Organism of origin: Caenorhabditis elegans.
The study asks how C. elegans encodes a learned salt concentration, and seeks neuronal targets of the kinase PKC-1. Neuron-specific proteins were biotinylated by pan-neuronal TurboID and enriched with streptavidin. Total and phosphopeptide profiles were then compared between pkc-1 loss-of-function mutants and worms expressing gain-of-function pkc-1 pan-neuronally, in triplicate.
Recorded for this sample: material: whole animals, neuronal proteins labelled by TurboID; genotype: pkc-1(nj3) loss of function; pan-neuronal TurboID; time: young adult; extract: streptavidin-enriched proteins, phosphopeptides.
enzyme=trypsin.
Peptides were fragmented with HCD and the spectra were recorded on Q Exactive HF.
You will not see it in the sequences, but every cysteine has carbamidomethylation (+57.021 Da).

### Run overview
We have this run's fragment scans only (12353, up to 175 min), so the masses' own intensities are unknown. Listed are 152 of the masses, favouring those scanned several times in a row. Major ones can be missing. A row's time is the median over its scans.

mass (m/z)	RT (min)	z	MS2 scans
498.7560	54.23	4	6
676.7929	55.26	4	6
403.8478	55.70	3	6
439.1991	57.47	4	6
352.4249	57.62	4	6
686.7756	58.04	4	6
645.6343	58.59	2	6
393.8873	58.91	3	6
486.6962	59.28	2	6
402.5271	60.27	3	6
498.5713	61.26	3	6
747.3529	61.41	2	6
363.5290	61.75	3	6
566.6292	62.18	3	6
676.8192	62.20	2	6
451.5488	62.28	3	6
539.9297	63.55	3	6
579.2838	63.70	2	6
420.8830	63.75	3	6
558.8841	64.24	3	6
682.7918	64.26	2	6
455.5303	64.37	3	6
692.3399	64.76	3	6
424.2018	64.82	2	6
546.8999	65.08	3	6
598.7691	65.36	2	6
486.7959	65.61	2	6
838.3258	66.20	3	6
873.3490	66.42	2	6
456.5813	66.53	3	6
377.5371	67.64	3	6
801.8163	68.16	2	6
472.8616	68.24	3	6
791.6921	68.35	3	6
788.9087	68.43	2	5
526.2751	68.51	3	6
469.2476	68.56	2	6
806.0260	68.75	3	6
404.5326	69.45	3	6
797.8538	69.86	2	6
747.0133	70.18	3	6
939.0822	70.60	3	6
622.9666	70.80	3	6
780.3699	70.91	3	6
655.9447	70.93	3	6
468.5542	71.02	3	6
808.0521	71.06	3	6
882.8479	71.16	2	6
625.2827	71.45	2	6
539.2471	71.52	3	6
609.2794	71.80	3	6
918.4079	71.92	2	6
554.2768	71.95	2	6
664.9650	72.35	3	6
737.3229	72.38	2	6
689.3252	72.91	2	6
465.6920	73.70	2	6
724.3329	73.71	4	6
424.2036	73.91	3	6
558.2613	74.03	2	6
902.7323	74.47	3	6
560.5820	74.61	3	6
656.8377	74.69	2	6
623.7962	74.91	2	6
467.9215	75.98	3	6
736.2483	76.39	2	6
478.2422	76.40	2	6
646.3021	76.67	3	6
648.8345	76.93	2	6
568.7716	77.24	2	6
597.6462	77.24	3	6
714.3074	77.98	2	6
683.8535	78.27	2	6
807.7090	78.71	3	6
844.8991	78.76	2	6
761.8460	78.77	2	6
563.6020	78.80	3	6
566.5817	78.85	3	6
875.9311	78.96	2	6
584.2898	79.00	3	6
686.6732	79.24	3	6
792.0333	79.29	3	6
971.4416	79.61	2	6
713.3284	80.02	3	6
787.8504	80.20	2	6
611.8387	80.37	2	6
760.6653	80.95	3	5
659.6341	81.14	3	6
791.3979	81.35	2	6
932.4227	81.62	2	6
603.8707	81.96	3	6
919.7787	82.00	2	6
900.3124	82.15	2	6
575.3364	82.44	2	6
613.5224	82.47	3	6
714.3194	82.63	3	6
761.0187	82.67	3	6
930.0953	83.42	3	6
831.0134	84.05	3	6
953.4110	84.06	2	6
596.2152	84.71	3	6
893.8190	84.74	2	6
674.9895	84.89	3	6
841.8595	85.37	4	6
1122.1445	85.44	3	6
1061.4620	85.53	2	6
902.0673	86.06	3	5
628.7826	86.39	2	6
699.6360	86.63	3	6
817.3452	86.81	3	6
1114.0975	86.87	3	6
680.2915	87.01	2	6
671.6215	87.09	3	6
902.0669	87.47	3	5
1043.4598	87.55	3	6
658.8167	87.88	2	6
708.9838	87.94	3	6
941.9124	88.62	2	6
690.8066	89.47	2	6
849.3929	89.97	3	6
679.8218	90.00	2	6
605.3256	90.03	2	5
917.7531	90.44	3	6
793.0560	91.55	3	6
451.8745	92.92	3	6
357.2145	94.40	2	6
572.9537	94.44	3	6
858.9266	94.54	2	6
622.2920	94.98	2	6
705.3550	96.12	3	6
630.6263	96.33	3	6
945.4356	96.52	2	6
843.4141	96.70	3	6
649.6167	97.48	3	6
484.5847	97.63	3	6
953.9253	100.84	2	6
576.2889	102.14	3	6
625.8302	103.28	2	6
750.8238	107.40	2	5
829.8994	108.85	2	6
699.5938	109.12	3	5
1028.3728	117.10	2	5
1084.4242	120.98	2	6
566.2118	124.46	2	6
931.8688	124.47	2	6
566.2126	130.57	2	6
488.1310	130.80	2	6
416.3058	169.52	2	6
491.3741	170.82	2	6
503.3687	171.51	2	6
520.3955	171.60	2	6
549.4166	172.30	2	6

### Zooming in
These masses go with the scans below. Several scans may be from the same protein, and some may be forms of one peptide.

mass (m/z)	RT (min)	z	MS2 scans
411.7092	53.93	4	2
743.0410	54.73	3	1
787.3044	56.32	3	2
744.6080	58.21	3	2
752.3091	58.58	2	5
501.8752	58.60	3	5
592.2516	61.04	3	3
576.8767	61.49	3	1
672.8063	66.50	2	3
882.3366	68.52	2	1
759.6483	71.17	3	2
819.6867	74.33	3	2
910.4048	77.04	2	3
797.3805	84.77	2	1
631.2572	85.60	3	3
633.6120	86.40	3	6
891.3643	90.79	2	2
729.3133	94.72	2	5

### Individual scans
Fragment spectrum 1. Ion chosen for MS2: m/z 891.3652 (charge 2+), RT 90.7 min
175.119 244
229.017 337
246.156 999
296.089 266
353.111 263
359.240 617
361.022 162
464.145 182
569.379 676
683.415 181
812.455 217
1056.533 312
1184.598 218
Likeliest peptide: [+42.0106]-SS[+79.9663]DGEQDEENPILAR
Reliability: 60%
Could also be: [+42.0106]-S[+79.9663]SDGEQDEENPILAR - 40%
Same sequence; the site is what is uncertain.
Source protein: OTU domain-containing protein (otub-3, Q19681)
What each peak is, taking the likeliest candidate:
175.119 244 y1
229.017 337 none
246.156 999 y2
296.089 266 none
353.111 263 none
359.240 617 y3
361.022 162 none
464.145 182 none
569.379 676 y5
683.415 181 y6
812.455 217 y7
1056.533 312 y9
1184.598 218 y10

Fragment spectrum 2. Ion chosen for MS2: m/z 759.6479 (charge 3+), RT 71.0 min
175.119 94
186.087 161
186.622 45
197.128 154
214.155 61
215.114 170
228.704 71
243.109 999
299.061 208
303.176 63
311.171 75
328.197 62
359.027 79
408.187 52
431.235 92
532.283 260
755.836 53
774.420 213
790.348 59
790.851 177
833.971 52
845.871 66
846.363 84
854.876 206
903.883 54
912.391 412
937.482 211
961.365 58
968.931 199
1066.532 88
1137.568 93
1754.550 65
Likeliest peptide: GGQIDES[+79.9663]DEEAEYNKTQQR
Reliability: 99%
Source protein: Protein KRI1 homolog (CELE_F54C9.9, Q20760)
What each peak is:
175.119 94 y1
186.087 161 internal GQ
186.622 45 none
197.128 154 none
214.155 61 none
215.114 170 a3
228.704 71 none
243.109 999 b3
299.061 208 none
303.176 63 y2
311.171 75 none
328.197 62 none
359.027 79 none
408.187 52 none
431.235 92 y3
532.283 260 y4
755.836 53 y12^2+
774.420 213 y6
790.348 59 y13-H3PO4^2+
790.851 177 none
833.971 52 none
845.871 66 none
846.363 84 none
854.876 206 y14-H3PO4^2+
903.883 54 none
912.391 412 y15-H3PO4^2+
937.482 211 y7
961.365 58 y15^2+
968.931 199 y16-H3PO4^2+
1066.532 88 y8
1137.568 93 y9
1754.550 65 none

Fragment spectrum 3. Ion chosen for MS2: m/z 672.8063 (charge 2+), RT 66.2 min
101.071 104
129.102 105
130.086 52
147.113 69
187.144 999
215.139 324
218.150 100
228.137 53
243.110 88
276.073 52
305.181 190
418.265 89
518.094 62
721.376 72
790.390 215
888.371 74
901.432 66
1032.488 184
Likeliest peptide: TLNQS[+79.9663]STDLSAK
Reliability: 70%
Could also be: TLNQSS[+79.9663]TDLSAK - 20%; TLNQSST[+79.9663]DLSAK - 10%
Same sequence; the site is what is uncertain.
Source protein: Eukaryotic elongation factor 2 kinase (efk-1, O01991)
What each peak is, taking the likeliest candidate:
101.071 104 Q immonium
129.102 105 y1-H2O
130.086 52 y1-NH3
147.113 69 y1
187.144 999 a2
215.139 324 b2
218.150 100 y2
228.137 53 none
243.110 88 internal NQ
276.073 52 none
305.181 190 y3
418.265 89 y4
518.094 62 none
721.376 72 y7
790.390 215 y8-H3PO4
888.371 74 y8
901.432 66 none
1032.488 184 y10-H3PO4

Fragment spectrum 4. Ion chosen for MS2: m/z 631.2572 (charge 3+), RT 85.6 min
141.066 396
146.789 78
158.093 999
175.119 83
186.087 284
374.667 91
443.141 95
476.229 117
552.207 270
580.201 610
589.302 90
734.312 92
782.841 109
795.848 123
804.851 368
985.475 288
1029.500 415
Likeliest peptide: unknown

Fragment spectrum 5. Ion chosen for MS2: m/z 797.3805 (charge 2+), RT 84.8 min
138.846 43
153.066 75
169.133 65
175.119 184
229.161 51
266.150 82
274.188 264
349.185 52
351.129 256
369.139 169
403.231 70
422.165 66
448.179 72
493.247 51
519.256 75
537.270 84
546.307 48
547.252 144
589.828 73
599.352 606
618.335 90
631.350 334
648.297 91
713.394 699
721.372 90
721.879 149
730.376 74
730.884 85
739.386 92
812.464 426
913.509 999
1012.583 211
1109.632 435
Likeliest peptide: ESTS[+79.9663]PVTVNPVEVR
Reliability: 95%
Source protein: Serine-rich adhesin for platelets (CELE_H11E01.3, A0A5E4LZG5)
What each peak is:
138.846 43 none
153.066 75 none
169.133 65 none
175.119 184 y1
229.161 51 none
266.150 82 none
274.188 264 y2
349.185 52 none
351.129 256 none
369.139 169 none
403.231 70 y3
422.165 66 none
448.179 72 none
493.247 51 none
519.256 75 none
537.270 84 none
546.307 48 none
547.252 144 none
589.828 73 y11-H3PO4^2+
599.352 606 y5
618.335 90 none
631.350 334 none
648.297 91 none
713.394 699 y6
721.372 90 none
721.879 149 none
730.376 74 none
730.884 85 none
739.386 92 none
812.464 426 y7
913.509 999 y8
1012.583 211 y9
1109.632 435 y10

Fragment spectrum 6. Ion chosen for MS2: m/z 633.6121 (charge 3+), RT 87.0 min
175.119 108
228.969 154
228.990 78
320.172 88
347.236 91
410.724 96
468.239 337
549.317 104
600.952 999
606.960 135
Likeliest peptide: RYS[+79.9663]NSFEDRDFVQR
Reliability: 45%
Could also be: RYSNS[+79.9663]FEDRDFVQR - 35%; RY[+79.9663]SNSFEDRDFVQR - 10%
Same sequence; the site is what is uncertain.
Source protein: Serine-rich adhesin for platelets (CELE_H11E01.3, A0A5E4LZG5)
What each peak is, taking the likeliest candidate:
175.119 108 y1
228.969 154 none
228.990 78 none
320.172 88 b2
347.236 91 none
410.724 96 y6^2+
468.239 337 y7^2+
549.317 104 y4
600.952 999 p-H3PO4^3+
606.960 135 none

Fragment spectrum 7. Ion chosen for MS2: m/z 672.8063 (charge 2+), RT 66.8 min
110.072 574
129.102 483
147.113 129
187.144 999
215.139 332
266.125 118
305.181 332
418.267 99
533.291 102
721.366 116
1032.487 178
Likeliest peptide: TLNQS[+79.9663]STDLSAK
Reliability: 80%
Could also be: TLNQSS[+79.9663]TDLSAK - 10%
Same sequence; the site is what is uncertain.
Source protein: Eukaryotic elongation factor 2 kinase (efk-1, O01991)
What each peak is, taking the likeliest candidate:
110.072 574 none
129.102 483 y1-H2O
147.113 129 y1
187.144 999 a2
215.139 332 b2
266.125 118 none
305.181 332 y3
418.267 99 y4
533.291 102 y5
721.366 116 y7
1032.487 178 y10-H3PO4

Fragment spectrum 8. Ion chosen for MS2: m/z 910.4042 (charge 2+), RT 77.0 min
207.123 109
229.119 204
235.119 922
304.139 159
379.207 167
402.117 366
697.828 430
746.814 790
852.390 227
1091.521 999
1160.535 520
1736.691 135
Likeliest peptide: EVVPHS[+79.9663]PAASQEEFGR
Reliability: 90%
Source protein: Serine-rich adhesin for platelets (CELE_H11E01.3, A0A5E4LZG5)
What each peak is:
207.123 109 internal PH-CO
229.119 204 b2
235.119 922 internal PH
304.139 159 none
379.207 167 y3
402.117 366 internal PHS[+79.9663]
697.828 430 y13-H3PO4^2+
746.814 790 y13^2+
852.390 227 y7
1091.521 999 y10
1160.535 520 y11-H3PO4
1736.691 135 none

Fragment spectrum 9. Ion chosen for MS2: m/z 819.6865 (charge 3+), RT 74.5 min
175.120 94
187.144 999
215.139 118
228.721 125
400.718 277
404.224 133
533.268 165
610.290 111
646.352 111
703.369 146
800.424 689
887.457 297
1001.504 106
Likeliest peptide: TIDTTNESDNS[+79.9663]PTNSPGLEASAR
Reliability: 55%
Could also be: TIDTTNES[+79.9663]DNSPTNSPGLEASAR - 10%; TIDT[+79.9663]TNESDNSPTNSPGLEASAR - 10%; TIDTT[+79.9663]NESDNSPTNSPGLEASAR - 5%
Same sequence; the site is what is uncertain.
Source protein: Eukaryotic elongation factor 2 kinase (efk-1, O01991)
What each peak is, taking the likeliest candidate:
175.120 94 y1
187.144 999 a2
215.139 118 b2
228.721 125 none
400.718 277 y8^2+
404.224 133 y4
533.268 165 y5
610.290 111 none
646.352 111 y6
703.369 146 y7
800.424 689 y8
887.457 297 y9
1001.504 106 y10

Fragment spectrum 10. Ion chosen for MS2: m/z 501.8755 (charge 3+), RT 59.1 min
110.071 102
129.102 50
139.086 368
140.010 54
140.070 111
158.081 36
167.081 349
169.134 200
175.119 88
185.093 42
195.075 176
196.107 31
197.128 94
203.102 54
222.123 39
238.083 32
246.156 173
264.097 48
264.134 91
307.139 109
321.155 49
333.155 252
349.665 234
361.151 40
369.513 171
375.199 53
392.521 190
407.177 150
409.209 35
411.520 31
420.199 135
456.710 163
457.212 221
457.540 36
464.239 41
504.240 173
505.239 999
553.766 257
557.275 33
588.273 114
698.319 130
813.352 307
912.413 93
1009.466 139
Likeliest peptide: ETS[+79.9663]PPVDGHEEAR
Reliability: 95%
Source protein: RNA-binding protein Musashi homolog 1 (msi-1, G5EFS2)
What each peak is:
110.071 102 H immonium
129.102 50 none
139.086 368 none
140.010 54 none
140.070 111 none
158.081 36 none
167.081 349 none
169.134 200 internal PV-CO
175.119 88 y1
185.093 42 none
195.075 176 none
196.107 31 none
197.128 94 internal PV
203.102 54 a2
222.123 39 none
238.083 32 none
246.156 173 y2
264.097 48 none
264.134 91 none
307.139 109 none
321.155 49 y5^2+
333.155 252 none
349.665 234 y6^2+
361.151 40 none
369.513 171 y10^3+
375.199 53 y3
392.521 190 none
407.177 150 y7^2+
409.209 35 internal PPVD
411.520 31 none
420.199 135 none
456.710 163 y8^2+
457.212 221 none
457.540 36 none
464.239 41 none
504.240 173 y4
505.239 999 y9^2+
553.766 257 y10^2+
557.275 33 none
588.273 114 y11-H3PO4^2+
698.319 130 y6
813.352 307 y7
912.413 93 y8
1009.466 139 y9

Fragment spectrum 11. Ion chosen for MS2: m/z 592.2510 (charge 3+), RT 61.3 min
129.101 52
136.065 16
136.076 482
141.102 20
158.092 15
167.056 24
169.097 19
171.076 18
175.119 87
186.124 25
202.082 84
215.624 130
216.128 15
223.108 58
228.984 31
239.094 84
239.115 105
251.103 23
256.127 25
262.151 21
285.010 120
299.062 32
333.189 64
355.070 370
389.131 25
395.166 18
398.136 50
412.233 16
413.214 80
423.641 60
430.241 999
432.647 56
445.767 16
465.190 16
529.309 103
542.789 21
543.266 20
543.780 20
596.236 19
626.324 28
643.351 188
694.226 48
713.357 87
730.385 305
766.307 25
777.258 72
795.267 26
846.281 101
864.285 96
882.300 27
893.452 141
Likeliest peptide: THS[+79.9663]SSNTSYSNVPASR
Reliability: 45%
Could also be: THSS[+79.9663]SNTSYSNVPASR - 35%; THSSS[+79.9663]NTSYSNVPASR - 15%
Same sequence; the site is what is uncertain.
Source protein: Intermediate filament protein ifc-2 (ifc-2, Q21067)
What each peak is, taking the likeliest candidate:
129.101 52 none
136.065 16 none
136.076 482 Y immonium
141.102 20 internal PA-CO
158.092 15 y1-NH3
167.056 24 none
169.097 19 internal PA
171.076 18 none
175.119 87 y1
186.124 25 none
202.082 84 internal SN
215.624 130 y4^2+
216.128 15 none
223.108 58 internal SY-CO
228.984 31 none
239.094 84 none
239.115 105 b2
251.103 23 internal SY
256.127 25 internal PAS
262.151 21 y2
285.010 120 none
299.062 32 none
333.189 64 y3
355.070 370 none
389.131 25 b7-H2O^2+
395.166 18 b4-H3PO4
398.136 50 b7^2+
412.233 16 y4-H2O
413.214 80 y4-NH3
423.641 60 none
430.241 999 y4
432.647 56 b8-H2O^2+
445.767 16 none
465.190 16 none
529.309 103 y5
542.789 21 none
543.266 20 none
543.780 20 none
596.236 19 none
626.324 28 y6-NH3
643.351 188 y6
694.226 48 b6
713.357 87 y7-NH3
730.385 305 y7
766.307 25 none
777.258 72 b7-H2O
795.267 26 b7
846.281 101 none
864.285 96 b8-H2O
882.300 27 b8
893.452 141 y8

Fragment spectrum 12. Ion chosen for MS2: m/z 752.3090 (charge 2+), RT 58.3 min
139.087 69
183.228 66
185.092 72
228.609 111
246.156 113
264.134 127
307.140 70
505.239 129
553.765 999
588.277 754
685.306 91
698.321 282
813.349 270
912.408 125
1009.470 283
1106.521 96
Same neutral mass as scan 10, in a different charge state. Recurring here: that scan's y2, y6, y7, y9, y9^2+ and y10^2+.
Likeliest peptide: ETS[+79.9663]PPVDGHEEAR
Reliability: 98%
Source protein: RNA-binding protein Musashi homolog 1 (msi-1, G5EFS2)
What each peak is:
139.087 69 none
183.228 66 none
185.092 72 none
228.609 111 none
246.156 113 y2
264.134 127 none
307.140 70 none
505.239 129 y9^2+
553.765 999 y10^2+
588.277 754 y11-H3PO4^2+
685.306 91 none
698.321 282 y6
813.349 270 y7
912.408 125 none
1009.470 283 y9
1106.521 96 y10

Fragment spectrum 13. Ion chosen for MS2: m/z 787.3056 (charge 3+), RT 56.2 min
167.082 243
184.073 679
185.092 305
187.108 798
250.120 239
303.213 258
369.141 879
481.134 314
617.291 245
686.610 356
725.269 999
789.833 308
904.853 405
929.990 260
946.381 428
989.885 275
Likeliest peptide: VSPST[+79.9663]DDDDDEGEEEKNDRK
Reliability: 75%
Could also be: VSPS[+79.9663]TDDDDDEGEEEKNDRK - 15%
Same sequence; the site is what is uncertain.
Source protein: Ceramide synthase hyl-1 (hyl-1, G5ED45)
What each peak is, taking the likeliest candidate:
167.082 243 none
184.073 679 none
185.092 305 none
187.108 798 b2
250.120 239 none
303.213 258 y2
369.141 879 none
481.134 314 internal PST[+79.9663]D
617.291 245 y10^2+
686.610 356 none
725.269 999 y18^3+
789.833 308 y13^2+
904.853 405 y15^2+
929.990 260 none
946.381 428 y16-H3PO4^2+
989.885 275 y17-H3PO4^2+

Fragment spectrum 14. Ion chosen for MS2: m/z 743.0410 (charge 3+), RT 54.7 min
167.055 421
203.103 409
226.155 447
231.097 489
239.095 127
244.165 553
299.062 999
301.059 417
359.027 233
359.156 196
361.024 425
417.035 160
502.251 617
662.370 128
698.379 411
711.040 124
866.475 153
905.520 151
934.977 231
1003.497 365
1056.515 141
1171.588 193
Likeliest peptide: TEQPKEQSKPAPPKQQT[+79.9663]PK
Reliability: 90%
Source protein: Ras GTPase-activating protein-binding protein gtbp-1 (gtbp-1, Q21351)
What each peak is:
167.055 421 none
203.103 409 a2
226.155 447 y2-H2O
231.097 489 b2
239.095 127 none
244.165 553 y2
299.062 999 none
301.059 417 none
359.027 233 none
359.156 196 b3
361.024 425 none
417.035 160 none
502.251 617 y8^2+
662.370 128 none
698.379 411 internal PKEQSK
711.040 124 none
866.475 153 none
905.520 151 y8-H3PO4
934.977 231 y16^2+
1003.497 365 y8
1056.515 141 none
1171.588 193 y10

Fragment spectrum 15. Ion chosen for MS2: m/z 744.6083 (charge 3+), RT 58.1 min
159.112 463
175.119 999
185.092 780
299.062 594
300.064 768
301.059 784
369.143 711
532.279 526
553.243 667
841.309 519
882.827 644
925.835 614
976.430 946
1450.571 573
Likeliest peptide: VSPS[+79.9663]TDDDDDEGEEEKNDR
Reliability: 40%
Could also be: VSPST[+79.9663]DDDDDEGEEEKNDR - 25%; VS[+79.9663]PSTDDDDDEGEEEKNDR - 20%
Same sequence; the site is what is uncertain.
Source protein: Ceramide synthase hyl-1 (hyl-1, G5ED45)
What each peak is, taking the likeliest candidate:
159.112 463 a2
175.119 999 y1
185.092 780 internal SP
299.062 594 none
300.064 768 none
301.059 784 none
369.143 711 none
532.279 526 y4
553.243 667 y9^2+
841.309 519 none
882.827 644 y15-NH3^2+
925.835 614 y16-H3PO4^2+
976.430 946 y8
1450.571 573 y12

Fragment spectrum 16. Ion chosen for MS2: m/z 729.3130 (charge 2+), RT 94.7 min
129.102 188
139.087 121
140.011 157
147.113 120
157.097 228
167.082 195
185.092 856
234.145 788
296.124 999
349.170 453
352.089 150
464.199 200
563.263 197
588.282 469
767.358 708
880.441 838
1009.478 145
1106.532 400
Likeliest peptide: SPS[+79.9663]PELGFVDDSK
Reliability: 98%
Source protein: ENTH domain-containing protein (rsd-3, Q18453)
What each peak is:
129.102 188 y1-H2O
139.087 121 none
140.011 157 none
147.113 120 y1
157.097 228 a2
167.082 195 b2-H2O
185.092 856 b2
234.145 788 y2
296.124 999 none
349.170 453 y3
352.089 150 b3
464.199 200 y4
563.263 197 y5
588.282 469 y11-H3PO4^2+
767.358 708 y7
880.441 838 y8
1009.478 145 y9
1106.532 400 y10

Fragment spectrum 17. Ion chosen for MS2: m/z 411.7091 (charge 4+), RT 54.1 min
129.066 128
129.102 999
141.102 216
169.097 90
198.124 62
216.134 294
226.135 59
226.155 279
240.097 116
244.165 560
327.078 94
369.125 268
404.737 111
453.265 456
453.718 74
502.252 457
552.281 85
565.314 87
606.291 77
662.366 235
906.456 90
Likeliest peptide: EQSKPAPPKQQT[+79.9663]PK
Reliability: 60%
Source protein: Ras GTPase-activating protein-binding protein gtbp-1 (gtbp-1, Q21351), if the peptide is right
What each peak is:
129.066 128 none
129.102 999 y1-H2O
141.102 216 internal PA-CO
169.097 90 internal PA
198.124 62 internal SK-H2O
216.134 294 internal SK
226.135 59 none
226.155 279 y2-H2O
240.097 116 b2-H2O
244.165 560 y2
327.078 94 none
369.125 268 none
404.737 111 y7-H3PO4^2+
453.265 456 y8-H3PO4^2+
453.718 74 y7^2+
502.252 457 y8^2+
552.281 85 b5-H2O
565.314 87 none
606.291 77 none
662.366 235 none
906.456 90 y7

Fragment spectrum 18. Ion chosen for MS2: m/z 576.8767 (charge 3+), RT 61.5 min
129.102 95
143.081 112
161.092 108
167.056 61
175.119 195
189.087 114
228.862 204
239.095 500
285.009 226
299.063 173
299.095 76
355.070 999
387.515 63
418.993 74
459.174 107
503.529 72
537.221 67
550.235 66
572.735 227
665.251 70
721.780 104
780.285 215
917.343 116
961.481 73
Likeliest peptide: STS[+79.9663]NDAGVHDDDMER
Reliability: 95%
Source protein: p-GlycoProtein related (pgp-6, Q22656)
What each peak is:
129.102 95 none
143.081 112 none
161.092 108 a2
167.056 61 none
175.119 195 y1
189.087 114 b2
228.862 204 none
239.095 500 none
285.009 226 none
299.063 173 none
299.095 76 none
355.070 999 none
387.515 63 none
418.993 74 none
459.174 107 y7^2+
503.529 72 none
537.221 67 y9^2+
550.235 66 y4
572.735 227 y10^2+
665.251 70 y5
721.780 104 y13-H3PO4^2+
780.285 215 y6
917.343 116 y7
961.481 73 none

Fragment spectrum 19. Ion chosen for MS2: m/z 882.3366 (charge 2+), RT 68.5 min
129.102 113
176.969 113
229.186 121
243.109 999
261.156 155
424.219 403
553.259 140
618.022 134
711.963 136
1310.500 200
Against scan 2, this peptide measures about 513.26 Da lighter. Shared peaks include scan 2's b3. Shifted by that mass: scan 2's y6 to 261.16 (y2 here), y7 to 424.22 (y3 here), y8 to 553.26 (y4 here).
Likeliest peptide: GGQIDES[+79.9663]DEEAEYNK
Reliability: 90%
Source protein: Protein KRI1 homolog (CELE_F54C9.9, Q20760)
What each peak is:
129.102 113 y1-H2O
176.969 113 none
229.186 121 none
243.109 999 b3
261.156 155 y2
424.219 403 y3
553.259 140 y4
618.022 134 none
711.963 136 none
1310.500 200 y11-H3PO4

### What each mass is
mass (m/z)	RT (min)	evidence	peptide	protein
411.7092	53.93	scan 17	EQSKPAPPKQQT[+79.9663]PK (uncertain)	gtbp-1, if the peptide is right
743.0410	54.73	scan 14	TEQPKEQSKPAPPKQQT[+79.9663]PK	gtbp-1
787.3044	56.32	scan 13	VSPST[+79.9663]DDDDDEGEEEKNDRK (site uncertain)	hyl-1
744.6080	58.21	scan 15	VSPS[+79.9663]TDDDDDEGEEEKNDR (site uncertain)	hyl-1
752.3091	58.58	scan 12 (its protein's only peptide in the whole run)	ETS[+79.9663]PPVDGHEEAR	msi-1 (rests on one peptide)
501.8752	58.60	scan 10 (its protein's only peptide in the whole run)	ETS[+79.9663]PPVDGHEEAR	msi-1 (rests on one peptide)
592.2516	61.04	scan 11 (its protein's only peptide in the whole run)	THS[+79.9663]SSNTSYSNVPASR (site uncertain)	ifc-2 (rests on one peptide)
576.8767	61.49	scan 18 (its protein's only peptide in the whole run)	STS[+79.9663]NDAGVHDDDMER	pgp-6 (rests on one peptide)
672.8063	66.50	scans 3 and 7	TLNQS[+79.9663]STDLSAK (site uncertain)	efk-1
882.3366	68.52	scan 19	GGQIDES[+79.9663]DEEAEYNK	Protein KRI1 homolog (Q20760)
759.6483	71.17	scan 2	GGQIDES[+79.9663]DEEAEYNKTQQR	Protein KRI1 homolog (Q20760)
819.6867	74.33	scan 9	TIDTTNESDNS[+79.9663]PTNSPGLEASAR (site uncertain)	efk-1
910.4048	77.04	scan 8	EVVPHS[+79.9663]PAASQEEFGR	Serine-rich adhesin for platelets (A0A5E4LZG5)
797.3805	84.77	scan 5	ESTS[+79.9663]PVTVNPVEVR	Serine-rich adhesin for platelets (A0A5E4LZG5)
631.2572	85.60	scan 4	not assigned	-
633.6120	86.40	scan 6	RYS[+79.9663]NSFEDRDFVQR (site uncertain)	Serine-rich adhesin for platelets (A0A5E4LZG5)
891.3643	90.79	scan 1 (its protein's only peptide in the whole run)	[+42.0106]-SS[+79.9663]DGEQDEENPILAR (site uncertain)	otub-3 (rests on one peptide)
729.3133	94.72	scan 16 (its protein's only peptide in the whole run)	SPS[+79.9663]PELGFVDDSK	rsd-3 (rests on one peptide)

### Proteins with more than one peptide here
- Scans 2 and 19: 2 peptides of Protein KRI1 homolog (CELE_F54C9.9, Q20760). These scans cover residues 139-157 of its 740 residues.
- Scans 3, 7 and 9: 2 peptides of Eukaryotic elongation factor 2 kinase (efk-1, O01991). These scans cover residues 2-24 and 368-379 of its 768 residues.
- Scans 5, 6 and 8: 3 peptides of Serine-rich adhesin for platelets (CELE_H11E01.3, A0A5E4LZG5). These scans cover residues 122-135, 793-808 and 1253-1266 of its 1518 residues.
- Scans 13 and 15: 2 peptides of Ceramide synthase hyl-1 (hyl-1, G5ED45). These scans cover residues 339-358 of its 368 residues.